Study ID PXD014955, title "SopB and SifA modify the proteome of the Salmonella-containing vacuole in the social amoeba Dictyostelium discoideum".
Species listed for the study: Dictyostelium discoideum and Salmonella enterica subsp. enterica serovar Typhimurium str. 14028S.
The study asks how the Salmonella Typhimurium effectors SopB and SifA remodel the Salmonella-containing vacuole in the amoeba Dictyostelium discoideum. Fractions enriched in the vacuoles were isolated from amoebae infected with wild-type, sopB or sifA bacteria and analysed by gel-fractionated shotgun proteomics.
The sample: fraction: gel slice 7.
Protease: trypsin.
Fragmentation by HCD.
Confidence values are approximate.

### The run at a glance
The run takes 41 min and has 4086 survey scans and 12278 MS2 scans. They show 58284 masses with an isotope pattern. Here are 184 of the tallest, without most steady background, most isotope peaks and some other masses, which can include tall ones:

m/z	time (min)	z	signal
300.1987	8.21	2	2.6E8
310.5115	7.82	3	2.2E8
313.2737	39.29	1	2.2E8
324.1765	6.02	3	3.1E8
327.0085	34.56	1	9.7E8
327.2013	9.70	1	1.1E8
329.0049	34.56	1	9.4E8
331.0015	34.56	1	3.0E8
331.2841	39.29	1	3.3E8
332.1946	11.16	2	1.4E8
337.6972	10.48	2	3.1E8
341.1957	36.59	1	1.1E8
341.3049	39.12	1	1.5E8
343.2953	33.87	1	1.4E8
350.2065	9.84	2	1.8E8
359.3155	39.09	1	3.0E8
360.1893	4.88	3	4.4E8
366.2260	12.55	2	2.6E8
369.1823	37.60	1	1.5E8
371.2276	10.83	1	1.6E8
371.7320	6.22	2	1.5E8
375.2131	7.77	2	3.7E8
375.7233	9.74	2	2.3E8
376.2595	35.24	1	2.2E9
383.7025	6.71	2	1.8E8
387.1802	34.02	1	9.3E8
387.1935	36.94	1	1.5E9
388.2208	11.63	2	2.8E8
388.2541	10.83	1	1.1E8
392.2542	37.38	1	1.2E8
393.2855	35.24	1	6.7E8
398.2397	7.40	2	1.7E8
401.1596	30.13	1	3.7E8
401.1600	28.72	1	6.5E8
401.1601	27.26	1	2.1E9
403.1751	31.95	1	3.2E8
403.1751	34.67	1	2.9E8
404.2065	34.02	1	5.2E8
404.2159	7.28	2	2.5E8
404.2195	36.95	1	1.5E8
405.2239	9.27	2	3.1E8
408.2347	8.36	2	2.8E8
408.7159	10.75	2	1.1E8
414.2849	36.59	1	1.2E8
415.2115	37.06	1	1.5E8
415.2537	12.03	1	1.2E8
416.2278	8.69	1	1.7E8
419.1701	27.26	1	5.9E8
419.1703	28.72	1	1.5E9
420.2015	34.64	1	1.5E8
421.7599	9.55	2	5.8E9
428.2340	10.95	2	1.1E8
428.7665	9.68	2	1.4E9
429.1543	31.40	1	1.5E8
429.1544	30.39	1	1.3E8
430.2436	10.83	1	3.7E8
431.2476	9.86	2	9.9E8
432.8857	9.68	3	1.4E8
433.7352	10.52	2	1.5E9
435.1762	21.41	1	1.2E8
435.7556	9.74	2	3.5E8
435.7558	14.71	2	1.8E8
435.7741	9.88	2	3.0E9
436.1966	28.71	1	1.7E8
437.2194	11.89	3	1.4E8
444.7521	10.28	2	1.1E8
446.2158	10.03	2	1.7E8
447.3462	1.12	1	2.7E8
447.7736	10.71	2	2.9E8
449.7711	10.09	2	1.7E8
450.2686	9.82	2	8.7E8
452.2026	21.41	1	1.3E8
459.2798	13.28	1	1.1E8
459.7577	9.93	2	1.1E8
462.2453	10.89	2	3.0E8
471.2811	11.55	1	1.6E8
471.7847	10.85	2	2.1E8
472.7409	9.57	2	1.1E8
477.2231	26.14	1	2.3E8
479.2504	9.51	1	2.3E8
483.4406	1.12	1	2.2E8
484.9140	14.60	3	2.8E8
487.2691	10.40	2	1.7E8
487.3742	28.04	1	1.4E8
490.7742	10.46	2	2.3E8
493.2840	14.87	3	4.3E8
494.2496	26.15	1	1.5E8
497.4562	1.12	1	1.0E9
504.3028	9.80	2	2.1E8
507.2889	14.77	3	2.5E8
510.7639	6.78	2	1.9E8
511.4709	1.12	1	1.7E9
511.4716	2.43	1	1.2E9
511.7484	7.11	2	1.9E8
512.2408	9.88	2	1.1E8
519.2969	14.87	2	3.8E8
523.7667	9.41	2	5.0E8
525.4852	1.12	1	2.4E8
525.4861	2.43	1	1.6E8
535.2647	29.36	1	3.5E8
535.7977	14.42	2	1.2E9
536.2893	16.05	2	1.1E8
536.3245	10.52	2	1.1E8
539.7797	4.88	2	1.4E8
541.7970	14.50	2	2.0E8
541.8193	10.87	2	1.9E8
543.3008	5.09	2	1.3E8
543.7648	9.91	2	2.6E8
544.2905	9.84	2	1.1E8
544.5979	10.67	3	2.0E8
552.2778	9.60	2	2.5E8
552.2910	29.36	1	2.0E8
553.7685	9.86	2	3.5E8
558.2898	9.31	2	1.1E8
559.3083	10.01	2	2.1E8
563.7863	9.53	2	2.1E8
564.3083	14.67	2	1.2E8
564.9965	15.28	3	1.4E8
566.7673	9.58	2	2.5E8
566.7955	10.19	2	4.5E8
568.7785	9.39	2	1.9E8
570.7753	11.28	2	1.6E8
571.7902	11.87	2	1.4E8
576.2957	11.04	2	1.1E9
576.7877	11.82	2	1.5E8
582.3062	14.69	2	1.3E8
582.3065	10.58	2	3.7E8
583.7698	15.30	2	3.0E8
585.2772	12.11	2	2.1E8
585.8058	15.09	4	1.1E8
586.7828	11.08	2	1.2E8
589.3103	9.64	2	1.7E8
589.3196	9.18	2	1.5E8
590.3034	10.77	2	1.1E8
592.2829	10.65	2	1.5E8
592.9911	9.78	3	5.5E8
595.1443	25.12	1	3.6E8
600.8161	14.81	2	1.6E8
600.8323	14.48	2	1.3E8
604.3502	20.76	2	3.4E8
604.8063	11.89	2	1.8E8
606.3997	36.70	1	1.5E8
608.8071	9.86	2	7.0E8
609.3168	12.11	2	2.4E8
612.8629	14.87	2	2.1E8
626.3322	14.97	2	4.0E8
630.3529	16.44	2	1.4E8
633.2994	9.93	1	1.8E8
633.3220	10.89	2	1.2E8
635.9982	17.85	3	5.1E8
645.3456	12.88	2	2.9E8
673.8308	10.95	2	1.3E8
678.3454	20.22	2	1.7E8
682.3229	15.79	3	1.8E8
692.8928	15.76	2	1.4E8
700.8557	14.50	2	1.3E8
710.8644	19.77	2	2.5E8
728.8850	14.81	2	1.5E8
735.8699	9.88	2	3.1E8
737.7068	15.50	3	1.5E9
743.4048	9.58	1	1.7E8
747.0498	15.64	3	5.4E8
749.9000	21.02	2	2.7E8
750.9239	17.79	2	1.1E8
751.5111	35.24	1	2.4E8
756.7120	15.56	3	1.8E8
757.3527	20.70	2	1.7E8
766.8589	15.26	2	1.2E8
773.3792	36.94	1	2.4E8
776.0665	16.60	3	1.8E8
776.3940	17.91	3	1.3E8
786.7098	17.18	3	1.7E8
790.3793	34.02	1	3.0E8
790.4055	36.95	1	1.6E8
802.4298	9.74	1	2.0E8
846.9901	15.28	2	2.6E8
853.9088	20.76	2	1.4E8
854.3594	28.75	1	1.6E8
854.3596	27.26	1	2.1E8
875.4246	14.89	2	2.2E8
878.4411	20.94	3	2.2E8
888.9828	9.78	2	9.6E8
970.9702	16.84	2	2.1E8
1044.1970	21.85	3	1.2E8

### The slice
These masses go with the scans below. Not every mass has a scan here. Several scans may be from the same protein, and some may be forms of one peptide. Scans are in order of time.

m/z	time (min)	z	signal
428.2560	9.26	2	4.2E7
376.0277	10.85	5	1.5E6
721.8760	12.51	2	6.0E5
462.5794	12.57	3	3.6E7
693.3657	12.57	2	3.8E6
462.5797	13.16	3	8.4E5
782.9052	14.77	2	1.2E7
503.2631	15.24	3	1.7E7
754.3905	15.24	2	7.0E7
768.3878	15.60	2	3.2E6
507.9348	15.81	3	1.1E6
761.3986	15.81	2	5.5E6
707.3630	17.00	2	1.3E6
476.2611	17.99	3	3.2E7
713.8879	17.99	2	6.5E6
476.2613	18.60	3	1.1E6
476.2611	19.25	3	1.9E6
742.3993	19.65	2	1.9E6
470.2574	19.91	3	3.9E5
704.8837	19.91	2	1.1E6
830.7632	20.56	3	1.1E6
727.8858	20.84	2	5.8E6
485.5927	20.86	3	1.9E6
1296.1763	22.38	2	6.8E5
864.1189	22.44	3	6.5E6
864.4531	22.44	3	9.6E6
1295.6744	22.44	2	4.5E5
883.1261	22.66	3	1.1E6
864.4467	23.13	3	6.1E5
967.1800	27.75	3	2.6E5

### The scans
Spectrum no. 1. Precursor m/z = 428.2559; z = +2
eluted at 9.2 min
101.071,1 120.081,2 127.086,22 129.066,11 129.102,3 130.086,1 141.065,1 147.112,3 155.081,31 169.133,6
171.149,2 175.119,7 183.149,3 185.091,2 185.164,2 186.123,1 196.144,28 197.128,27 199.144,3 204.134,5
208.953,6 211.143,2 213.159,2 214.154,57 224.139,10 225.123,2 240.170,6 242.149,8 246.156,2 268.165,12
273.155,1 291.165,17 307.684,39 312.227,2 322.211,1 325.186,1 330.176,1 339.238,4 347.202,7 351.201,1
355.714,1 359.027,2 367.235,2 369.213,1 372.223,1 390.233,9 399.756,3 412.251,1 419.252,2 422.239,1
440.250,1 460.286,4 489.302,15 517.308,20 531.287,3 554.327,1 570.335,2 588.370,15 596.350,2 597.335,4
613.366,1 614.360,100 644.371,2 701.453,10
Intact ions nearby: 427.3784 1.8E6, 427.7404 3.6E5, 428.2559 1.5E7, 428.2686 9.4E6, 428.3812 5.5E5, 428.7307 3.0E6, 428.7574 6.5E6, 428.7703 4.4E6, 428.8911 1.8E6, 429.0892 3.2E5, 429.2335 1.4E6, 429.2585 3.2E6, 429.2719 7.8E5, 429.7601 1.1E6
Explained peaks:
m/z 175.119: y1
m/z 246.156: y2
m/z 347.202: y3
m/z 460.286: y4
m/z 517.308: y5
m/z 614.360: y6
m/z 307.684: y6^2+
m/z 242.149: b2
m/z 330.176: y3-NH3
m/z 596.350: y6-H2O
m/z 597.335: y6-NH3
m/z 355.714: y7-NH3^2+
m/z 224.139: b2-H2O
m/z 225.123: b2-NH3
m/z 101.071: a1
m/z 214.154: a2
m/z 419.252: parent-H2O^2+
m/z 127.086: int(PG-CO)
m/z 155.081: int(PG)
m/z 183.149: int(IP-CO)
m/z 211.143: int(IP)
m/z 268.165: int(IPG)
m/z 369.213: int(PGIT)
m/z 440.250: int(PGITA)
First choice: QIPGITAR [0.98]

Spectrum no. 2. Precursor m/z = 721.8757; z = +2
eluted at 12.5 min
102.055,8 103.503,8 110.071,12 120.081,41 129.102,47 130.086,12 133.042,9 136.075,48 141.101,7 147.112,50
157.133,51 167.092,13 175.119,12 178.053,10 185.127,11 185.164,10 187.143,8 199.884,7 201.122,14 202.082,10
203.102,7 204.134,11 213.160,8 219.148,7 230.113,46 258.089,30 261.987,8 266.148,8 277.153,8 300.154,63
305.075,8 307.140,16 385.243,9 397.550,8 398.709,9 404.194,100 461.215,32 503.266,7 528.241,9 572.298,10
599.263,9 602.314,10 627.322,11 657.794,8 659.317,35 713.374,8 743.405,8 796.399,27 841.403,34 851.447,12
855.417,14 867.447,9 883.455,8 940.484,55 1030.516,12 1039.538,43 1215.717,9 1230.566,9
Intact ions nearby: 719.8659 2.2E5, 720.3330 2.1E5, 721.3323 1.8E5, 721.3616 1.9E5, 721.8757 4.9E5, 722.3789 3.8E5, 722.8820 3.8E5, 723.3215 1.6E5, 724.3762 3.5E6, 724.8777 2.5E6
Explained peaks:
m/z 147.112: y1
m/z 307.140: y2
m/z 404.194: y3
m/z 503.266: y4
m/z 796.399: y6
m/z 398.709: y6^2+
m/z 867.447: y7
m/z 1030.516: y8
m/z 572.298: y9^2+
m/z 185.127: b2
m/z 300.154: b3
m/z 841.403: b7
m/z 940.484: b8
m/z 1039.538: b9
m/z 129.102: y1-H2O
m/z 130.086: y1-NH3
m/z 157.133: a2
m/z 258.089: int(PC(cam))
m/z 277.153: int(LY)
m/z 110.071: immonium H
m/z 133.042: immonium C(cam)
m/z 136.075: immonium Y
First choice: ALDLYAH(cam)VVPC(cam)K [0.75]

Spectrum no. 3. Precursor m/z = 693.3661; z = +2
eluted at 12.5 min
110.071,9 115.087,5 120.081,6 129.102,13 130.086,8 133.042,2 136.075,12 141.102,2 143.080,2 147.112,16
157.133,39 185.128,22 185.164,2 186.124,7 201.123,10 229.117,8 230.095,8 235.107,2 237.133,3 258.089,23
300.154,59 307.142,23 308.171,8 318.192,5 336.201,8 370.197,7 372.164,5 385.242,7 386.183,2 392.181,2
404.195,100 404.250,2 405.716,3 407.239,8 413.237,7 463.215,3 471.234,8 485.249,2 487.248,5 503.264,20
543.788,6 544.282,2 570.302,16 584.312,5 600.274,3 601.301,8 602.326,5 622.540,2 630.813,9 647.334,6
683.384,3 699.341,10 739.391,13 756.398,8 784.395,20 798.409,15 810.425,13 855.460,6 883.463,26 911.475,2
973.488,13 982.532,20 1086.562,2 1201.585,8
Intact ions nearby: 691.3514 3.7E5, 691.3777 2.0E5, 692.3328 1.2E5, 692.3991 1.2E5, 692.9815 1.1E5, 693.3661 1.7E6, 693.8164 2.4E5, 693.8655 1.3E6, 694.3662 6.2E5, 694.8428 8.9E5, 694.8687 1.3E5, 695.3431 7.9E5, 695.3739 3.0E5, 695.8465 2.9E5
Explained peaks:
m/z 147.112: y1
m/z 307.142: y2
m/z 404.195: y3
m/z 503.264: y4
m/z 602.326: y5
m/z 739.391: y6
m/z 370.197: y6^2+
m/z 810.425: y7
m/z 405.716: y7^2+
m/z 973.488: y8
m/z 487.248: y8^2+
m/z 1086.562: y9
m/z 543.788: y9^2+
m/z 1201.585: y10
m/z 601.301: y10^2+
m/z 185.128: b2
m/z 300.154: b3
m/z 413.237: b4
m/z 647.334: b6
m/z 784.395: b7
m/z 883.463: b8
m/z 982.532: b9
m/z 129.102: y1-H2O
m/z 130.086: y1-NH3
m/z 386.183: y3-H2O
m/z 485.249: y4-H2O
m/z 157.133: a2
m/z 385.242: a4
m/z 756.398: a7
m/z 201.123: int(LD-CO)
m/z 229.117: int(LD)
m/z 230.095: int(PC(cam)-CO)
m/z 235.107: int(YA)
m/z 237.133: int(HV)
m/z 258.089: int(PC(cam))
m/z 308.171: int(AHV)
m/z 336.201: int(HVV)
m/z 372.164: int(YAH)
m/z 392.181: int(DLY)
m/z 407.239: int(AHVV)
m/z 463.215: int(DLYA)
m/z 471.234: int(YAHV)
m/z 110.071: immonium H
m/z 133.042: immonium C(cam)
m/z 136.075: immonium Y
First choice: ALDLYAHVVPC(cam)K [0.99]

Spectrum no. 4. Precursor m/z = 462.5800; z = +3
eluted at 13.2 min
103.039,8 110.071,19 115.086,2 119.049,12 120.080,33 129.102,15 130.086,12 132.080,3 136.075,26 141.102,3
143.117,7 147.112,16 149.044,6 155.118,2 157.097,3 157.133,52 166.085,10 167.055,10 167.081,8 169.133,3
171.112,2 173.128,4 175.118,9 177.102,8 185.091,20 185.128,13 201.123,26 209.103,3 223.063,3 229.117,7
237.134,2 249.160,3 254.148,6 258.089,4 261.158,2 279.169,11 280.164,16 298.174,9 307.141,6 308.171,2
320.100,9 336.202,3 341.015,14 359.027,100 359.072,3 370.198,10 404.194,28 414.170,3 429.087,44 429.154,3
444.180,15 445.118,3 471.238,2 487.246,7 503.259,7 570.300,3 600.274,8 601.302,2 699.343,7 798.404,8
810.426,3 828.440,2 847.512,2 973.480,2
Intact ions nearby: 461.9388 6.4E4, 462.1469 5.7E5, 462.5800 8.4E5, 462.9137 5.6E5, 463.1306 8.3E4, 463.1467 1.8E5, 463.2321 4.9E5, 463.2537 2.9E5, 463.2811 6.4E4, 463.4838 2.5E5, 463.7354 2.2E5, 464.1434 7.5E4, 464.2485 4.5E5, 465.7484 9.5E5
The same neutral mass as scan 3, in a different charge state. Shared peaks include scan 3's y2, y3, y4, y6^2+, y7, y8, y8^2+ and y10^2+.
Explained peaks:
m/z 147.112: y1
m/z 307.141: y2
m/z 404.194: y3
m/z 503.259: y4
m/z 370.198: y6^2+
m/z 810.426: y7
m/z 973.480: y8
m/z 487.246: y8^2+
m/z 601.302: y10^2+
m/z 185.128: b2
m/z 129.102: y1-H2O
m/z 130.086: y1-NH3
m/z 157.133: a2
m/z 308.171: int(AHV)
m/z 336.202: int(HVV)
m/z 110.071: immonium H
m/z 136.075: immonium Y
First choice: ALDLYAHVVPC(cam)K [0.99]

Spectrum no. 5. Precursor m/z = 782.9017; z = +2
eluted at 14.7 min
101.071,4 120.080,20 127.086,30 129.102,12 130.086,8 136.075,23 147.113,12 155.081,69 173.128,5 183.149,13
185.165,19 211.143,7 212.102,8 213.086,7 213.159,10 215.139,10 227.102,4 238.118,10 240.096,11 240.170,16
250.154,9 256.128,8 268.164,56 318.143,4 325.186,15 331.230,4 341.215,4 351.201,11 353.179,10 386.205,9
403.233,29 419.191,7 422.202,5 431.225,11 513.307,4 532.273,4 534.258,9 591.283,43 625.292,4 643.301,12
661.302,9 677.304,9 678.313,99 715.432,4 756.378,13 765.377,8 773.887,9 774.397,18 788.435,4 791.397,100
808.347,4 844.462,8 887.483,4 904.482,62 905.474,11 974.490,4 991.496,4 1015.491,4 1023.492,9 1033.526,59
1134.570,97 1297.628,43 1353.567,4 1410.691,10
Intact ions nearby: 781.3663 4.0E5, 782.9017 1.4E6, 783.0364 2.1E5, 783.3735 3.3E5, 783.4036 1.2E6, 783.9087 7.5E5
Explained peaks: none
First choice: no peptide assigned

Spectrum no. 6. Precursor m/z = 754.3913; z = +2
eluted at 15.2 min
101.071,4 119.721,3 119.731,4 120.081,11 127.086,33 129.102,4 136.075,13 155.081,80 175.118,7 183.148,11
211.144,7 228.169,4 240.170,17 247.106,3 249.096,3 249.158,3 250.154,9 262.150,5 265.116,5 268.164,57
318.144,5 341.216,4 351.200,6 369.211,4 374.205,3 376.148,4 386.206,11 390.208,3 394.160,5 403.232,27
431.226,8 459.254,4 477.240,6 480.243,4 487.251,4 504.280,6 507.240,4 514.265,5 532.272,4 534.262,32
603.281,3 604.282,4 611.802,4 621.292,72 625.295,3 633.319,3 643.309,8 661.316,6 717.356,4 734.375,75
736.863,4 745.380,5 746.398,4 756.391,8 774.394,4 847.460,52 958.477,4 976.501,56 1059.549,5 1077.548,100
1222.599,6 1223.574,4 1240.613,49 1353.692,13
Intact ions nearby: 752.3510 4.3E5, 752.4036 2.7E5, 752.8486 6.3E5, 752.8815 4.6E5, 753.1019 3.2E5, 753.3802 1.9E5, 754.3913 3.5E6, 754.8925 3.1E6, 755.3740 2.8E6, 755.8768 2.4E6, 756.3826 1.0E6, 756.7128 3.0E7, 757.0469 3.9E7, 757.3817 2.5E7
Explained peaks:
m/z 175.118: y1
m/z 262.150: y2
m/z 390.208: y3
m/z 477.240: y4
m/z 534.262: y5
m/z 621.292: y6
m/z 734.375: y7
m/z 847.460: y8
m/z 976.501: y9
m/z 1077.548: y10
m/z 1240.613: y11
m/z 1353.692: y12
m/z 155.081: b2
m/z 268.164: b3
m/z 431.226: b4
m/z 532.272: b5
m/z 661.316: b6
m/z 774.394: b7
m/z 603.281: y6-H2O
m/z 717.356: y7-NH3
m/z 480.243: y9-NH3^2+
m/z 1222.599: y11-H2O
m/z 1223.574: y11-NH3
m/z 611.802: y11-H2O^2+
m/z 250.154: b3-H2O
m/z 514.265: b5-H2O
m/z 643.309: b6-H2O
m/z 756.391: b7-H2O
m/z 127.086: a2
m/z 240.170: a3
m/z 403.232: a4
m/z 504.280: a5
m/z 633.319: a6
m/z 745.380: parent-H2O^2+
m/z 183.148: int(PL-CO)
m/z 211.144: int(PL)
m/z 247.106: int(YT-H2O)
m/z 265.116: int(YT)
m/z 374.205: int(PLY)
m/z 376.148: int(YTE-H2O)
m/z 394.160: int(YTE)
m/z 507.240: int(LYTE)
m/z 101.071: immonium Q
m/z 136.075: immonium Y
First choice: GPLYTEILSGSQSR [0.99]

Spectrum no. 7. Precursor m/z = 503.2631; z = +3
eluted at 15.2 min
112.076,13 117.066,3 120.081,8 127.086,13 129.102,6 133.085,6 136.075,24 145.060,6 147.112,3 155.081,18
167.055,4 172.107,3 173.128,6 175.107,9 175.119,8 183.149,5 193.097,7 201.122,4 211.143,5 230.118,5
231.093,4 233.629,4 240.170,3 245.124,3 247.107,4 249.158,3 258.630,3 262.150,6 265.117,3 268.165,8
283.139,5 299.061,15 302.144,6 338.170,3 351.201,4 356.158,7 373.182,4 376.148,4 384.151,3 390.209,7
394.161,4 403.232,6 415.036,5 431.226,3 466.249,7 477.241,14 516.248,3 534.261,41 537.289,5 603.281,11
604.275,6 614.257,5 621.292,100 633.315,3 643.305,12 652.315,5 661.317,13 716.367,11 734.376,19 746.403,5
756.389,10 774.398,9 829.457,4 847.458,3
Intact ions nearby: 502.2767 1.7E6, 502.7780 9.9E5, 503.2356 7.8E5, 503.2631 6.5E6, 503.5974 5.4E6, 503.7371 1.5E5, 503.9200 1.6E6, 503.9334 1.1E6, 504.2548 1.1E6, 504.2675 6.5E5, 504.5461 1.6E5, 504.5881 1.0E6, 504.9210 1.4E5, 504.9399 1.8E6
Same neutral mass as scan 6, at another charge and at about the same time. Shared peaks include that scan's y1, y2, y3, y4, y5, y6, y7 and y8.
Explained peaks:
m/z 175.119: y1
m/z 262.150: y2
m/z 390.209: y3
m/z 477.241: y4
m/z 534.261: y5
m/z 621.292: y6
m/z 734.376: y7
m/z 847.458: y8
m/z 155.081: b2
m/z 268.165: b3
m/z 431.226: b4
m/z 661.317: b6
m/z 774.398: b7
m/z 245.124: y2-NH3
m/z 373.182: y3-NH3
m/z 230.118: y4-H2O^2+
m/z 516.248: y5-H2O
m/z 258.630: y5-H2O^2+
m/z 603.281: y6-H2O
m/z 302.144: y6-H2O^2+
m/z 716.367: y7-H2O
m/z 829.457: y8-H2O
m/z 643.305: b6-H2O
m/z 756.389: b7-H2O
m/z 127.086: a2
m/z 240.170: a3
m/z 403.232: a4
m/z 746.403: a7
m/z 117.066: int(SG-CO)
m/z 145.060: int(SG)
m/z 173.128: int(LS-CO)
m/z 183.149: int(PL-CO)
m/z 201.122: int(LS)
m/z 211.143: int(PL)
m/z 247.107: int(YT-H2O)
m/z 265.117: int(YT)
m/z 376.148: int(YTE-H2O)
m/z 394.161: int(YTE)
m/z 136.075: immonium Y
First choice: GPLYTEILSGSQSR [0.99]

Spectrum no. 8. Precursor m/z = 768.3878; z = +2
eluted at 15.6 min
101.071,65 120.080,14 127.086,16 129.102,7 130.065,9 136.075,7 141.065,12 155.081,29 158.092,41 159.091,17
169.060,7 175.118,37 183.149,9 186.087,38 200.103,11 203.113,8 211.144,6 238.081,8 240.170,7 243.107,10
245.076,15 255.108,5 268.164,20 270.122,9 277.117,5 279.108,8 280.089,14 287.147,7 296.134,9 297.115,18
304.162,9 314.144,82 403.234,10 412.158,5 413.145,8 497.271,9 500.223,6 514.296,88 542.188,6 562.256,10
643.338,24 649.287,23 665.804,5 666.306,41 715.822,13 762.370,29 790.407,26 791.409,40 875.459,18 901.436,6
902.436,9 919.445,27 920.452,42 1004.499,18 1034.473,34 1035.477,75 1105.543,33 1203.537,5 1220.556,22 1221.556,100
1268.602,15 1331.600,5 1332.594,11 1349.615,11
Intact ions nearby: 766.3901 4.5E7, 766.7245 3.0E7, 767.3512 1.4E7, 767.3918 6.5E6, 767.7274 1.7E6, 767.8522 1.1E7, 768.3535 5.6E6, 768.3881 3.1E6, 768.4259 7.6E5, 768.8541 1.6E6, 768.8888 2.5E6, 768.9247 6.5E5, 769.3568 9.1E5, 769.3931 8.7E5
Explained peaks:
m/z 175.118: y1
m/z 562.256: y5
m/z 649.287: y6
m/z 762.370: y7
m/z 875.459: y8
m/z 1004.499: y9
m/z 1105.543: y10
m/z 1268.602: y11
m/z 155.081: b2
m/z 268.164: b3
m/z 158.092: y1-NH3
m/z 127.086: a2
m/z 240.170: a3
m/z 101.071: immonium Q
m/z 136.075: immonium Y
First choice: GPLYTEILSGS(fo)QSR [0.45]; else GPLYTEILSGSQS(fo)R [0.40]
Localization is not certain.

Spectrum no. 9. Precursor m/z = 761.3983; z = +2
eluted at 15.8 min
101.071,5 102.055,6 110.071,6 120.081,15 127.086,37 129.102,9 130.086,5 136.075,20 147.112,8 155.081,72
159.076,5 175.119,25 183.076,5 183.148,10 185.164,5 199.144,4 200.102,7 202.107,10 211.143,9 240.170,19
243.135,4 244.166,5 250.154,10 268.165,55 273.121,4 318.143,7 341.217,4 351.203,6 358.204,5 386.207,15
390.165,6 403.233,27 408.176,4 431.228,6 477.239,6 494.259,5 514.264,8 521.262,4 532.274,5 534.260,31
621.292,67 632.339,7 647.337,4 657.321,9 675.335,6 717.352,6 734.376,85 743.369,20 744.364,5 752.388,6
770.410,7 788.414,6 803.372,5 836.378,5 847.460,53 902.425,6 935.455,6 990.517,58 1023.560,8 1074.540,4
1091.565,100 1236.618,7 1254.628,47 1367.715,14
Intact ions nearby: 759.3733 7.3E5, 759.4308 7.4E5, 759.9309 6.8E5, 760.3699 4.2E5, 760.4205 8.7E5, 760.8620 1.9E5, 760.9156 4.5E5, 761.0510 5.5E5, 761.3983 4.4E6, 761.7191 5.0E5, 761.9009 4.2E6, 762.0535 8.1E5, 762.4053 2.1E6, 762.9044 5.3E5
Against scan 6, this peptide measures about 14.01 Da heavier. The peaks in common include scan 6's b4, b5, y1, y4, y5, y6, y7 and y8. Moved by the same mass: scan 6's b6 to 675.335, b7 to 788.414, y9 to 990.517, y10 to 1091.565, y11 to 1254.628.
Explained peaks:
m/z 175.119: y1
m/z 477.239: y4
m/z 534.260: y5
m/z 621.292: y6
m/z 734.376: y7
m/z 847.460: y8
m/z 990.517: y9
m/z 1091.565: y10
m/z 1254.628: y11
m/z 1367.715: y12
m/z 155.081: b2
m/z 268.165: b3
m/z 431.228: b4
m/z 532.274: b5
m/z 675.335: b6
m/z 788.414: b7
m/z 717.352: y7-NH3
m/z 1074.540: y10-NH3
m/z 1236.618: y11-H2O
m/z 250.154: b3-H2O
m/z 514.264: b5-H2O
m/z 657.321: b6-H2O
m/z 770.410: b7-H2O
m/z 127.086: a2
m/z 240.170: a3
m/z 403.233: a4
m/z 647.337: a6
m/z 752.388: parent-H2O^2+
m/z 183.148: int(PL-CO)
m/z 211.143: int(PL)
m/z 273.121: int(GSQ)
m/z 390.165: int(YTE(me)-H2O)
m/z 408.176: int(YTE(me))
m/z 521.262: int(LYTE(me))
m/z 101.071: immonium Q
m/z 136.075: immonium Y
First choice: GPLYTE(me)ILSGSQSR [0.90]

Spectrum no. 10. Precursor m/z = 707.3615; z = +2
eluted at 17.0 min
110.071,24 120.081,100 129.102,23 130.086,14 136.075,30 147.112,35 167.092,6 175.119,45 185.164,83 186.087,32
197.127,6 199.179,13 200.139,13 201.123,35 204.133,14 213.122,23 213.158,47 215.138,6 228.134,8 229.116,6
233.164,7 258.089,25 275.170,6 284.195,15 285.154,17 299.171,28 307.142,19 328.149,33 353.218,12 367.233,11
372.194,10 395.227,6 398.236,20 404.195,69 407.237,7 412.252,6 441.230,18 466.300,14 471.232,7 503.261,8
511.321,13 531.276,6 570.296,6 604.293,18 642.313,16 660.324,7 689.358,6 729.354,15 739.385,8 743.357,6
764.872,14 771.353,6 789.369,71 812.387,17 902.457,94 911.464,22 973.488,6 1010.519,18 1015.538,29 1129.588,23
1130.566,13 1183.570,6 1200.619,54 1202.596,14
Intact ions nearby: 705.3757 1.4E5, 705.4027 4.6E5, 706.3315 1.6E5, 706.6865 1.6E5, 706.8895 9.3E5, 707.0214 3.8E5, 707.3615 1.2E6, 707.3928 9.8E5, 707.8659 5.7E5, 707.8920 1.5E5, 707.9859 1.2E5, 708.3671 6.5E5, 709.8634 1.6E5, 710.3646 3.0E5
Compared with scan 4, the neutral mass is about 27.99 Da heavier. Shared peaks include that scan's y1, y2, y3, y4 and y8. Shifted by that mass: that scan's b2 to 213.122.
Explained peaks:
m/z 147.112: y1
m/z 307.142: y2
m/z 404.195: y3
m/z 503.261: y4
m/z 739.385: y6
m/z 973.488: y8
m/z 213.122: b2
m/z 328.149: b3
m/z 441.230: b4
m/z 604.293: b5
m/z 812.387: b7
m/z 911.464: b8
m/z 1010.519: b9
m/z 129.102: y1-H2O
m/z 130.086: y1-NH3
m/z 1183.570: y10-H2O
m/z 407.237: int(AHVV)
m/z 471.232: int(YAHV)
m/z 110.071: immonium H
m/z 136.075: immonium Y
First choice: (fo)-ALDLYAHVVPC(cam)K [0.85]

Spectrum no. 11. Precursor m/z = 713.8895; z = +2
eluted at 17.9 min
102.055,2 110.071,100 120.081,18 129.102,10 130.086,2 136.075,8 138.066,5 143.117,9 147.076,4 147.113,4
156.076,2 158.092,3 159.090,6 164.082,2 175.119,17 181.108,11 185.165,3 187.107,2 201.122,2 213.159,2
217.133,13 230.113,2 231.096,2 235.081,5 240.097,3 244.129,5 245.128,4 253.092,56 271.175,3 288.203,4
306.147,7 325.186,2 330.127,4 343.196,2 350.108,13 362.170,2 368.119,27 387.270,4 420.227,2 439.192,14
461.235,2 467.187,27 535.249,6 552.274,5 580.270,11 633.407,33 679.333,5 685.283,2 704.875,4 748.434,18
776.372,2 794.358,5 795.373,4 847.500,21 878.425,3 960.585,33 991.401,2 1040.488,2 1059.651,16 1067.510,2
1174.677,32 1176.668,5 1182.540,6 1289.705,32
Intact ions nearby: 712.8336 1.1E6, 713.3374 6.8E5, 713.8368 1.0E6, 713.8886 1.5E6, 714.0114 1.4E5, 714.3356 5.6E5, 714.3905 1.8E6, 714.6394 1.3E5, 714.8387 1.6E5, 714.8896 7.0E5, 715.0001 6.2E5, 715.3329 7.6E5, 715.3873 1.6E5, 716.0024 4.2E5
Explained peaks:
m/z 175.119: y1
m/z 288.203: y2
m/z 387.270: y3
m/z 633.407: y5
m/z 748.434: y6
m/z 847.500: y7
m/z 960.585: y8
m/z 1059.651: y9
m/z 1174.677: y10
m/z 1289.705: y11
m/z 253.092: b2
m/z 368.119: b3
m/z 467.187: b4
m/z 580.270: b5
m/z 679.333: b6
m/z 794.358: b7
m/z 158.092: y1-NH3
m/z 271.175: y2-NH3
m/z 235.081: b2-H2O
m/z 350.108: b3-H2O
m/z 439.192: a4
m/z 552.274: a5
m/z 704.875: parent-H2O^2+
m/z 185.165: int(VL-CO)
m/z 213.159: int(VL)
m/z 330.127: int(DDV)
m/z 362.170: int(VDF)
m/z 461.235: int(VDFV)
m/z 110.071: immonium H
m/z 120.081: immonium F
First choice: HDDVLVDFVVIR [0.99]

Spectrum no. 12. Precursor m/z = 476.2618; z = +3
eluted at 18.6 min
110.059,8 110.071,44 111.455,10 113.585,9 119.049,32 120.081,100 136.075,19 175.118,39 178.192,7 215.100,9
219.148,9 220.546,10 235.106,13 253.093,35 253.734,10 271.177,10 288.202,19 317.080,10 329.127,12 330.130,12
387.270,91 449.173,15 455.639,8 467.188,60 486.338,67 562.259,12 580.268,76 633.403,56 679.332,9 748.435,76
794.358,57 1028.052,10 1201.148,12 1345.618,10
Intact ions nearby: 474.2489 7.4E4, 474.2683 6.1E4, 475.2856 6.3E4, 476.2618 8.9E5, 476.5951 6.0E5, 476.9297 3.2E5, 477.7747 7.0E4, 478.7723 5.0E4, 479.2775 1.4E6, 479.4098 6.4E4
Same neutral mass as scan 11, in a different charge state. Recurring here: scan 11's b5, b6, b7, y1, y2, y3, y5 and y6.
Explained peaks:
m/z 175.118: y1
m/z 288.202: y2
m/z 387.270: y3
m/z 486.338: y4
m/z 633.403: y5
m/z 748.435: y6
m/z 253.093: b2
m/z 467.188: b4
m/z 580.268: b5
m/z 679.332: b6
m/z 794.358: b7
m/z 271.177: y2-NH3
m/z 449.173: b4-H2O
m/z 562.259: b5-H2O
m/z 215.100: int(DV)
m/z 330.130: int(DDV)
m/z 110.071: immonium H
m/z 120.081: immonium F
First choice: HDDVLVDFVVIR [0.99]

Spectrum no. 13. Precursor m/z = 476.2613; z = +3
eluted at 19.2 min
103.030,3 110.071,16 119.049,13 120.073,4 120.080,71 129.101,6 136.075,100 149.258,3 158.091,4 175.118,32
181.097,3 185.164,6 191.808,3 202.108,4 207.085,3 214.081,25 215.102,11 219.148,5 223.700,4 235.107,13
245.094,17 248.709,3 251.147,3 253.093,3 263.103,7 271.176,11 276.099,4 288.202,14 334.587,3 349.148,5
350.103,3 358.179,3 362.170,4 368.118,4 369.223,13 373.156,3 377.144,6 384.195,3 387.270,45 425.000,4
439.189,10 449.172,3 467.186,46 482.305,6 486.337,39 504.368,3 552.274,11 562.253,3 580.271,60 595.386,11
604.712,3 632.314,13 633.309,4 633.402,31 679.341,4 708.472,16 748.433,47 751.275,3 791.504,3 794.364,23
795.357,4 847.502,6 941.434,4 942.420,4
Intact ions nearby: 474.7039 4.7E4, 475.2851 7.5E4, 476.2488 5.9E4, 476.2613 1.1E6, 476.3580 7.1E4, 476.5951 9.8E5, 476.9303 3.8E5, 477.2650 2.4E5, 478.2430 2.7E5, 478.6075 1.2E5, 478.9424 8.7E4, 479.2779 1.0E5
The same precursor as scan 12. Shared peaks include that scan's b6, b7, y1, y2, y3, y4, y5 and y6.
Explained peaks:
m/z 175.118: y1
m/z 288.202: y2
m/z 387.270: y3
m/z 486.337: y4
m/z 633.402: y5
m/z 748.433: y6
m/z 847.502: y7
m/z 253.093: b2
m/z 368.118: b3
m/z 467.186: b4
m/z 580.271: b5
m/z 679.341: b6
m/z 794.364: b7
m/z 941.434: b8
m/z 158.091: y1-NH3
m/z 271.176: y2-NH3
m/z 449.172: b4-H2O
m/z 439.189: a4
m/z 552.274: a5
m/z 215.102: int(DV)
m/z 235.107: int(DF-CO)
m/z 263.103: int(DF)
m/z 362.170: int(VDF)
m/z 110.071: immonium H
m/z 120.080: immonium F
First choice: HDDVLVDFVVIR [0.99]

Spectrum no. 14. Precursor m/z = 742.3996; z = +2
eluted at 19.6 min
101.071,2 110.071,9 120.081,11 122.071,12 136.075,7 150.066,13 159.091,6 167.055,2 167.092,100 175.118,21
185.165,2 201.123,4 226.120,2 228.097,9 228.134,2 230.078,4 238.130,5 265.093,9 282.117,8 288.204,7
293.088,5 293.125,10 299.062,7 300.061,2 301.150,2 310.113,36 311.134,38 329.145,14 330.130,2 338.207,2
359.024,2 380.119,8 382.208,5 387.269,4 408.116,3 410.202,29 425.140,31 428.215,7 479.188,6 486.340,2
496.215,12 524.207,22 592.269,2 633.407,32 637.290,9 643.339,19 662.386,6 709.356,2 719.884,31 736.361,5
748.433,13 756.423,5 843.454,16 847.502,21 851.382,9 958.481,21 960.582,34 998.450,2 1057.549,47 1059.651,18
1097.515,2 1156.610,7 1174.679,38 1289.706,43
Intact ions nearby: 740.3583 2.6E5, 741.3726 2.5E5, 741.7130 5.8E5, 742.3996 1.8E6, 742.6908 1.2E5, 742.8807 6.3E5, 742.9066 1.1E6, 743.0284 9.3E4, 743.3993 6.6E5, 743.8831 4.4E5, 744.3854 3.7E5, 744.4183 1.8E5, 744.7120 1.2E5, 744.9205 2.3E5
Compared with scan 11, the neutral mass is about 57.02 Da heavier. The peaks in common include that scan's y3, y5, y6, y7, y8, y9, y10 and y11. Shifted by that mass: scan 11's b2 to 310.113, b3 to 425.140, b4 to 524.207, b5 to 637.290, b6 to 736.361.
Explained peaks:
m/z 175.118: y1
m/z 288.204: y2
m/z 387.269: y3
m/z 486.340: y4
m/z 633.407: y5
m/z 748.433: y6
m/z 847.502: y7
m/z 960.582: y8
m/z 1059.651: y9
m/z 1174.679: y10
m/z 1289.706: y11
m/z 310.113: b2
m/z 425.140: b3
m/z 524.207: b4
m/z 637.290: b5
m/z 736.361: b6
m/z 851.382: b7
m/z 998.450: b8
m/z 1097.515: b9
m/z 167.092: a1
m/z 282.117: a2
m/z 496.215: a4
m/z 330.130: int(DDV)
m/z 110.071: immonium H
m/z 120.081: immonium F
First choice: H(cam)DDVLVDFVVIR [0.65]; else (cam)-HDDVLVDFVVIR [0.25]
Localization is not certain.

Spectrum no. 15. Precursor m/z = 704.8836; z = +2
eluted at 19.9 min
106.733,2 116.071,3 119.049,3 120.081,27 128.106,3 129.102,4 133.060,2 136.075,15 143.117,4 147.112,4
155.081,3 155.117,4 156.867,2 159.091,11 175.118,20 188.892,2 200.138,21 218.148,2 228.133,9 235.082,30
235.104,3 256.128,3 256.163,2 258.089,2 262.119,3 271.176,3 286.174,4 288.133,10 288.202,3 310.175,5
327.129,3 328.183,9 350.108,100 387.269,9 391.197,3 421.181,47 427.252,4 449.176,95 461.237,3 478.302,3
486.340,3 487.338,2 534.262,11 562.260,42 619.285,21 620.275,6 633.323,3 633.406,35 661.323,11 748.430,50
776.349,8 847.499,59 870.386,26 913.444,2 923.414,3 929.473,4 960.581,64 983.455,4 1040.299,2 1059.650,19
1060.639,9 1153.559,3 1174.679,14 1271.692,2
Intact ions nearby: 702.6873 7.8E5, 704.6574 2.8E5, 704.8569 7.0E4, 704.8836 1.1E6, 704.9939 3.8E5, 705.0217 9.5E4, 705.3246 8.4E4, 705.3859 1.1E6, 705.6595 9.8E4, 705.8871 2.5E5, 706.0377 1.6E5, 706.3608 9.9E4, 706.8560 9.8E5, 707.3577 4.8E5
Relative to scan 13, this peptide measures about 18.01 Da lighter. The peaks in common include that scan's y1, y2, y3, y4, y5, y6 and y7. Moved by the same mass: that scan's b2 to 235.082, b3 to 350.108, b4 to 449.176, b5 to 562.260, b6 to 661.323.
Explained peaks:
m/z 175.118: y1
m/z 288.202: y2
m/z 387.269: y3
m/z 486.340: y4
m/z 633.406: y5
m/z 748.430: y6
m/z 847.499: y7
m/z 960.581: y8
m/z 1059.650: y9
m/z 1174.679: y10
m/z 1271.692: y11
m/z 235.082: b2
m/z 350.108: b3
m/z 449.176: b4
m/z 562.260: b5
m/z 661.323: b6
m/z 776.349: b7
m/z 923.414: b8
m/z 271.176: y2-NH3
m/z 421.181: a4
m/z 534.262: a5
m/z 328.183: int(DVL)
m/z 427.252: int(DVLV)
m/z 461.237: int(VDFV)
m/z 120.081: immonium F
First choice: HD(-h2o)DVLVDFVVIR [0.90]

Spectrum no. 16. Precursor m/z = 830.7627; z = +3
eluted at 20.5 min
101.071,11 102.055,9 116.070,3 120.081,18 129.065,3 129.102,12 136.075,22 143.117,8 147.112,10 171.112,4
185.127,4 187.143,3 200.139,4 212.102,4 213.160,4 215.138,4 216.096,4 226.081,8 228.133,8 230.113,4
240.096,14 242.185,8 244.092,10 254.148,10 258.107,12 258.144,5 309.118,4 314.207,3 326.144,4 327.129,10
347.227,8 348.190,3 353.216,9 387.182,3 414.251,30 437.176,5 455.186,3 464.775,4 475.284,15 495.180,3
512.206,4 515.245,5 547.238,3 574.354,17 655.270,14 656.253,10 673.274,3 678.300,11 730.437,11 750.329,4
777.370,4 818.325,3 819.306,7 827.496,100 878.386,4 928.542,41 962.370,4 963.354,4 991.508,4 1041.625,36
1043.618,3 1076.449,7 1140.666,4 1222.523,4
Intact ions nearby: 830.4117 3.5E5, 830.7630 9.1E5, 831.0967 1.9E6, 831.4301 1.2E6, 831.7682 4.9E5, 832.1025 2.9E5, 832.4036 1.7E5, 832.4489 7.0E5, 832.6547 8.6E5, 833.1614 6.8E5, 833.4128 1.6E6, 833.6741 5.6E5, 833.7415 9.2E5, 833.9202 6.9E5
Explained peaks:
m/z 147.112: y1
m/z 347.227: y3
m/z 475.284: y4
m/z 574.354: y5
m/z 730.437: y7
m/z 827.496: y8
m/z 414.251: y8^2+
m/z 928.542: y9
m/z 464.775: y9^2+
m/z 1041.625: y10
m/z 244.092: b2
m/z 673.274: b6
m/z 1222.523: b11
m/z 129.102: y1-H2O
m/z 242.185: y2-H2O
m/z 226.081: b2-H2O
m/z 327.129: b3-H2O
m/z 455.186: b4-H2O
m/z 512.206: b5-H2O
m/z 655.270: b6-H2O
m/z 656.253: b6-NH3
m/z 818.325: b7-H2O
m/z 819.306: b7-NH3
m/z 962.370: b9-H2O
m/z 963.354: b9-NH3
m/z 1076.449: b10-NH3
m/z 102.055: a1
m/z 216.096: a2
m/z 143.117: int(GL-CO)
m/z 171.112: int(GL)
m/z 187.143: int(LT-CO)
m/z 200.139: int(QV-CO)
m/z 212.102: int(TQ-H2O)
m/z 213.160: int(VL)
m/z 215.138: int(LT)
m/z 228.133: int(QV)
m/z 230.113: int(TQ)
m/z 240.096: int(EQ-H2O)
m/z 254.148: int(PGV)
m/z 258.107: int(EQ)
m/z 258.144: int(SGL)
m/z 314.207: int(VLT)
m/z 353.216: int(PGVV)
m/z 101.071: immonium Q
m/z 136.075: immonium Y
First choice: ENTQGE(me)YSGLEQVLTPGVVQSLK [0.90]

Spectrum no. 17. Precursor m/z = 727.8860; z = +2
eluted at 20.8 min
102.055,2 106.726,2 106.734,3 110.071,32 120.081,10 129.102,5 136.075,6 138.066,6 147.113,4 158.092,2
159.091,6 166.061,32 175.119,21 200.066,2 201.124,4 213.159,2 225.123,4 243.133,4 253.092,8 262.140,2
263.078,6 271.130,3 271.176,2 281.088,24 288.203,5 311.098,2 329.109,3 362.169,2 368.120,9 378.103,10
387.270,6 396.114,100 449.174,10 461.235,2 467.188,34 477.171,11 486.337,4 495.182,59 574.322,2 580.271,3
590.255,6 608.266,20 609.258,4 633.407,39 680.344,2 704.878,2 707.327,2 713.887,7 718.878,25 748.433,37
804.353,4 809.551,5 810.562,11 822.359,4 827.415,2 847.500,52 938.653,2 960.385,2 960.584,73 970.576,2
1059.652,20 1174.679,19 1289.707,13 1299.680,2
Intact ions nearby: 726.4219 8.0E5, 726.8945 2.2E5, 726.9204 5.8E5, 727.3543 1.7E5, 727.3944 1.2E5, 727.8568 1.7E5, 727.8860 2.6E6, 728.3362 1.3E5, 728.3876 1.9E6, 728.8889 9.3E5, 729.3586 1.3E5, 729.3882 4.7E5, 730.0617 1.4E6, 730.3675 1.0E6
Compared with scan 11, this peptide measures about 27.99 Da heavier. The peaks in common include that scan's y3, y5, y6, y7, y8, y9, y10 and y11. Moved by the same mass: scan 11's b2 to 281.088, b3 to 396.114, b4 to 495.182, b5 to 608.266, b6 to 707.327.
Explained peaks:
m/z 175.119: y1
m/z 288.203: y2
m/z 387.270: y3
m/z 486.337: y4
m/z 633.407: y5
m/z 748.433: y6
m/z 847.500: y7
m/z 960.584: y8
m/z 1059.652: y9
m/z 1174.679: y10
m/z 1289.707: y11
m/z 166.061: b1
m/z 281.088: b2
m/z 396.114: b3
m/z 495.182: b4
m/z 608.266: b5
m/z 707.327: b6
m/z 822.359: b7
m/z 158.092: y1-NH3
m/z 271.176: y2-NH3
m/z 263.078: b2-H2O
m/z 378.103: b3-H2O
m/z 477.171: b4-H2O
m/z 590.255: b5-H2O
m/z 804.353: b7-H2O
m/z 138.066: a1
m/z 253.092: a2
m/z 368.120: a3
m/z 467.188: a4
m/z 580.271: a5
m/z 718.878: parent-H2O^2+
m/z 213.159: int(VL)
m/z 362.169: int(VDF)
m/z 461.235: int(VDFV)
m/z 110.071: immonium H
m/z 120.081: immonium F
First choice: (fo)-HDDVLVDFVVIR [0.90]

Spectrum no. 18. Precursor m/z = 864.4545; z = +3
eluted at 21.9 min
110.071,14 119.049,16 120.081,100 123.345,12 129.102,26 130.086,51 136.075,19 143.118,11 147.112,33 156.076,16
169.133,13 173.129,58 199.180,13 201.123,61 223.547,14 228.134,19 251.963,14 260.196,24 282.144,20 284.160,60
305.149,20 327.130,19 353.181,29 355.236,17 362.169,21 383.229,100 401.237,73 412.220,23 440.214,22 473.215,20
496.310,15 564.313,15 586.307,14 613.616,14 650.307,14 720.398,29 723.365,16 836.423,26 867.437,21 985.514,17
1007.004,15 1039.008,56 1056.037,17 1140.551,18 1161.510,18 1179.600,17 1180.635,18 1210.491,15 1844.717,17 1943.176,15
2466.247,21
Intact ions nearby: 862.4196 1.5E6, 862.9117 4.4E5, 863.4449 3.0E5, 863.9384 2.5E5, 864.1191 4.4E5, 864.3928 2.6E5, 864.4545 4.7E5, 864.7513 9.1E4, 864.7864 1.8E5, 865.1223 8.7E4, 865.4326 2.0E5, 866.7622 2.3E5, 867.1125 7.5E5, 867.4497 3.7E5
Explained peaks:
m/z 147.112: y1
m/z 564.313: y5
m/z 720.398: y7
m/z 867.437: y8
m/z 1039.008: y21^2+
m/z 201.123: b2
m/z 401.237: b4
m/z 129.102: y1-H2O
m/z 130.086: y1-NH3
m/z 284.160: b3-H2O
m/z 383.229: b4-H2O
m/z 496.310: b5-H2O
m/z 173.129: a2
m/z 228.134: int(GIG)
m/z 327.130: int(PGDG)
m/z 440.214: int(PGDGI)
m/z 120.081: immonium F
First choice: TVTVIPGDGIGPEITSSVM(ox)GVFQAAK selected as M+1 [0.90]

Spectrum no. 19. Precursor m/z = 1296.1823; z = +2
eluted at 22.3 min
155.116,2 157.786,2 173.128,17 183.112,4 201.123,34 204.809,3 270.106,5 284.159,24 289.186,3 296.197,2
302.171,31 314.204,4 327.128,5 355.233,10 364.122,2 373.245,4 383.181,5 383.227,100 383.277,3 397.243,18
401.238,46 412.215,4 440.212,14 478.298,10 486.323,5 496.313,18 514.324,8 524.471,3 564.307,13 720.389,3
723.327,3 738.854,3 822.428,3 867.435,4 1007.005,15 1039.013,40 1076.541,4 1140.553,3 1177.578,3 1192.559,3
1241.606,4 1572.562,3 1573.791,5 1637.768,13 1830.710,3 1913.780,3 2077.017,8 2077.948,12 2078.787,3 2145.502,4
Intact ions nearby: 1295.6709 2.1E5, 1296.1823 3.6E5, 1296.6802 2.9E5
Explained peaks:
m/z 289.186: y3
m/z 564.307: y5
m/z 867.435: y8
m/z 1140.553: y11
m/z 1241.606: y12
m/z 2077.017: y21
m/z 1039.013: y21^2+
m/z 201.123: b2
m/z 302.171: b3
m/z 401.238: b4
m/z 514.324: b5
m/z 183.112: b2-H2O
m/z 284.159: b3-H2O
m/z 383.227: b4-H2O
m/z 496.313: b5-H2O
m/z 822.428: b9-H2O
m/z 173.128: a2
m/z 373.245: a4
m/z 486.323: a5
m/z 270.106: int(PGD)
m/z 296.197: int(TVI-H2O)
m/z 314.204: int(TVI)
m/z 327.128: int(PGDG)
m/z 440.212: int(PGDGI)
First choice: TVTVIPGDGIGPEITSSVM(ox)GVFQAAK selected as M+1 [0.90]

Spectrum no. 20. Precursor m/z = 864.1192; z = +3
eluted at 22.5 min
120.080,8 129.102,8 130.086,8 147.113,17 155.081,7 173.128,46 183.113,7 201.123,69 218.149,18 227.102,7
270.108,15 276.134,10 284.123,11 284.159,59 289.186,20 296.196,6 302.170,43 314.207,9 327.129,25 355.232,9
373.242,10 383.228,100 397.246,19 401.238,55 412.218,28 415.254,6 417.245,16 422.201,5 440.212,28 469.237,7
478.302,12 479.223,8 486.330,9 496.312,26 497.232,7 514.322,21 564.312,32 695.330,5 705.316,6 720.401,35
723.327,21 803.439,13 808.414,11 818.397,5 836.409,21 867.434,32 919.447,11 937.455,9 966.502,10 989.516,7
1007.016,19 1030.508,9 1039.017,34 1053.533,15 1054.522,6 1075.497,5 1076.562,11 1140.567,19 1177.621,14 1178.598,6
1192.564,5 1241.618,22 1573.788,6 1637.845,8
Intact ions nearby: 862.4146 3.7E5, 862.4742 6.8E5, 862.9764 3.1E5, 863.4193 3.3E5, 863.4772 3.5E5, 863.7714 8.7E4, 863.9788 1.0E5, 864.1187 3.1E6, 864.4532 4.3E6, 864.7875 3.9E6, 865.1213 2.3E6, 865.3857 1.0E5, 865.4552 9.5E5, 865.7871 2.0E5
Explained peaks:
m/z 147.113: y1
m/z 218.149: y2
m/z 289.186: y3
m/z 417.245: y4
m/z 564.312: y5
m/z 720.401: y7
m/z 867.434: y8
m/z 966.502: y9
m/z 1053.533: y10
m/z 1140.567: y11
m/z 1241.618: y12
m/z 1039.017: y21^2+
m/z 201.123: b2
m/z 302.170: b3
m/z 401.238: b4
m/z 514.322: b5
m/z 129.102: y1-H2O
m/z 130.086: y1-NH3
m/z 803.439: y8-CH4SO
m/z 1177.621: y12-CH4SO
m/z 1007.016: y21-CH4SO^2+
m/z 1030.508: y21-NH3^2+
m/z 183.113: b2-H2O
m/z 284.159: b3-H2O
m/z 383.228: b4-H2O
m/z 496.312: b5-H2O
m/z 173.128: a2
m/z 373.242: a4
m/z 486.330: a5
m/z 155.081: int(PG)
m/z 227.102: int(PE)
m/z 270.108: int(PGD)
m/z 276.134: int(FQ)
m/z 284.123: int(GPE)
m/z 296.196: int(TVI-H2O)
m/z 314.207: int(TVI)
m/z 327.129: int(PGDG)
m/z 440.212: int(PGDGI)
m/z 497.232: int(PGDGIG)
m/z 120.080: immonium F
First choice: TVTVIPGDGIGPEITSSVM(ox)GVFQAAK [0.99]

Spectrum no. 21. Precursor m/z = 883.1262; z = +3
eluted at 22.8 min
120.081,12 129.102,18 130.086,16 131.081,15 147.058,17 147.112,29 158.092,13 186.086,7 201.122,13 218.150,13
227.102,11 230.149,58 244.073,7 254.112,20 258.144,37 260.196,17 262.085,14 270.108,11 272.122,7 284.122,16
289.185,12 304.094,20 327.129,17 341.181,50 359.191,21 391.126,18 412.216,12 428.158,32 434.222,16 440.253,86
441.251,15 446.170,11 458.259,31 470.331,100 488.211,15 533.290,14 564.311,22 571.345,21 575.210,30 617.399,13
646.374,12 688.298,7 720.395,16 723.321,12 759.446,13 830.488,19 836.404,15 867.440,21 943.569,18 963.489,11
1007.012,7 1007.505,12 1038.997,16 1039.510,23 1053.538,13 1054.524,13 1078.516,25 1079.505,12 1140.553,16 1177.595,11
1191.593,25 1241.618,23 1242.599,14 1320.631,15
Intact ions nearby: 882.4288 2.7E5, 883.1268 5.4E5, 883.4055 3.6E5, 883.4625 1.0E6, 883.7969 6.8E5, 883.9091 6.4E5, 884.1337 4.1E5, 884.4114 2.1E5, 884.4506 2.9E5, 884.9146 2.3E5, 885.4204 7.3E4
Relative to scan 20, this peptide measures about 57.02 Da heavier. Shared peaks include scan 20's y3, y5, y7, y8, y10, y11, y12 and y21^2+. Shifted by that mass: that scan's b2 to 258.144, b3 to 359.191, b4 to 458.259, b5 to 571.345.
Explained peaks:
m/z 147.112: y1
m/z 218.150: y2
m/z 289.185: y3
m/z 564.311: y5
m/z 720.395: y7
m/z 867.440: y8
m/z 434.222: y8^2+
m/z 1053.538: y10
m/z 1140.553: y11
m/z 1241.618: y12
m/z 1038.997: y21^2+
m/z 258.144: b2
m/z 359.191: b3
m/z 458.259: b4
m/z 571.345: b5
m/z 129.102: y1-H2O
m/z 130.086: y1-NH3
m/z 201.122: y2-NH3
m/z 1007.012: y21-CH4SO^2+
m/z 341.181: b3-H2O
m/z 440.253: b4-H2O
m/z 131.081: a1
m/z 230.149: a2
m/z 227.102: int(PE)
m/z 270.108: int(PGD)
m/z 284.122: int(GPE)
m/z 327.129: int(PGDG)
m/z 120.081: immonium F
m/z 1007.505: y21-CH4SO^2+ M+1
First choice: (cam)-TVTVIPGDGIGPEITSSVM(ox)GVFQAAK [0.70]

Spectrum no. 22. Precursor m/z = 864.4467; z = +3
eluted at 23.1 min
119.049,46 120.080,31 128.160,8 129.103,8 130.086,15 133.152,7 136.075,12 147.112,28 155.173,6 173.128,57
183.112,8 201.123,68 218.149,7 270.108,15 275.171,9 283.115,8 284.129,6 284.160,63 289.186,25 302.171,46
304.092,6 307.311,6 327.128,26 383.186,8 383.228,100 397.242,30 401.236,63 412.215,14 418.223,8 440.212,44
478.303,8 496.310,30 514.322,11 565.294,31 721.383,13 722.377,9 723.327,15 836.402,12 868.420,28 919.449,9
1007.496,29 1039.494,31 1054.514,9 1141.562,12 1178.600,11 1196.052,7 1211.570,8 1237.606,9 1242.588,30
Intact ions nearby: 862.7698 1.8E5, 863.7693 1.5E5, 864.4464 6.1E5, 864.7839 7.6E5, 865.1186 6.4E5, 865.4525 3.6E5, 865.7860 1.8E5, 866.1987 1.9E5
Against scan 20, the neutral mass is about 0.98 Da heavier. Recurring here: scan 20's b2, b3, b4, b5, y1, y2 and y3. Moved by the same mass: scan 20's y4 to 418.223, y5 to 565.294, y7 to 721.383, y8 to 868.420, y10 to 1054.514.
Explained peaks:
m/z 147.112: y1
m/z 218.149: y2
m/z 289.186: y3
m/z 418.223: y4
m/z 565.294: y5
m/z 721.383: y7
m/z 868.420: y8
m/z 1054.514: y10
m/z 1141.562: y11
m/z 1242.588: y12
m/z 1039.494: y21^2+
m/z 201.123: b2
m/z 302.171: b3
m/z 401.236: b4
m/z 514.322: b5
m/z 129.103: y1-H2O
m/z 130.086: y1-NH3
m/z 1178.600: y12-CH4SO
m/z 183.112: b2-H2O
m/z 284.160: b3-H2O
m/z 383.228: b4-H2O
m/z 496.310: b5-H2O
m/z 173.128: a2
m/z 270.108: int(PGD)
m/z 327.128: int(PGDG)
m/z 440.212: int(PGDGI)
m/z 120.080: immonium F
First choice: TVTVIPGDGIGPEITSSVM(ox)GVFQ(deam)AAK [0.99]

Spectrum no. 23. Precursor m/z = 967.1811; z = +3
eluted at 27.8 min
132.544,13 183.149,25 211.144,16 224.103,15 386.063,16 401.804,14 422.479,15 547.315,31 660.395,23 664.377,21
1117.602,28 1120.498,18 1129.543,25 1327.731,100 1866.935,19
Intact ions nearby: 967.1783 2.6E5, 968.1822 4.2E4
Explained peaks:
m/z 547.315: y5
m/z 660.395: y6
m/z 1117.602: y10
m/z 1327.731: y12
m/z 664.377: y12^2+
m/z 1129.543: b9
m/z 1866.935: y18-H2O
First choice: VPIEWEIFDISGGQPISQELIASITR selected as M+1 [0.60]

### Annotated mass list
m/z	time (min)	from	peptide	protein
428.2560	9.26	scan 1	QIPGITAR	idhB
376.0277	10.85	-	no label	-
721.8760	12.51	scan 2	ALDLYAH(cam)VVPC(cam)K (uncertain)	idhB, if the peptide is right
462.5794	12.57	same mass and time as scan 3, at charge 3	ALDLYAHVVPC(cam)K	idhB
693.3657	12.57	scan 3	ALDLYAHVVPC(cam)K	idhB
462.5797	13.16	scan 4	ALDLYAHVVPC(cam)K	idhB
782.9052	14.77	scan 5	no label	-
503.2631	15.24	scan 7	GPLYTEILSGSQSR	idhB
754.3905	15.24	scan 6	GPLYTEILSGSQSR	idhB
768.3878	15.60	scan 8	GPLYTEILSGS(fo)QSR (site uncertain)	idhB
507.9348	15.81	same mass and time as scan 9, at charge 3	GPLYTE(me)ILSGSQSR	idhB
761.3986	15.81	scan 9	GPLYTE(me)ILSGSQSR	idhB
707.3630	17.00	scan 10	(fo)-ALDLYAHVVPC(cam)K	idhB
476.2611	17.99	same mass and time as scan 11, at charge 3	HDDVLVDFVVIR	idhB
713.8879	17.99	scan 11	HDDVLVDFVVIR	idhB
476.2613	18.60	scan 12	HDDVLVDFVVIR	idhB
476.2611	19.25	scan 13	HDDVLVDFVVIR	idhB
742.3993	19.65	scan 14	H(cam)DDVLVDFVVIR (site uncertain)	idhB
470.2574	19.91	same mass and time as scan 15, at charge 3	HD(-h2o)DVLVDFVVIR	idhB
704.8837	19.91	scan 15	HD(-h2o)DVLVDFVVIR	idhB
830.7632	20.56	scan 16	ENTQGE(me)YSGLEQVLTPGVVQSLK	idhB
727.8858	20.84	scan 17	(fo)-HDDVLVDFVVIR	idhB
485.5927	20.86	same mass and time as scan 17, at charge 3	(fo)-HDDVLVDFVVIR	idhB
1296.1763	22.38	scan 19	TVTVIPGDGIGPEITSSVM(ox)GVFQAAK selected as M+1	idhB
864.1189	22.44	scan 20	TVTVIPGDGIGPEITSSVM(ox)GVFQAAK	idhB
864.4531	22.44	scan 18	TVTVIPGDGIGPEITSSVM(ox)GVFQAAK selected as M+1	idhB
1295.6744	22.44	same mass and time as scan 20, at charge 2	TVTVIPGDGIGPEITSSVM(ox)GVFQAAK	idhB
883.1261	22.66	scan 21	(cam)-TVTVIPGDGIGPEITSSVM(ox)GVFQAAK (uncertain)	idhB, if the peptide is right
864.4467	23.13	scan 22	TVTVIPGDGIGPEITSSVM(ox)GVFQ(deam)AAK	idhB
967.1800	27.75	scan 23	VPIEWEIFDISGGQPISQELIASITR selected as M+1 (uncertain)	idhB, if the peptide is right

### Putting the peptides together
- Scans 1, 3, 4, 6, 7, 8, 9, 10, 11, 12, 13, 14, 15, 16, 17, 18, 19, 20 and 22: 6 peptides of Isocitrate dehydrogenase [NAD] regulatory subunit B, mitochondrial (idhB, Q54B68). These scans cover residues 31-56, 89-102 and 109-163 of its 360 residues. Scans 2, 21 and 23 may belong here too.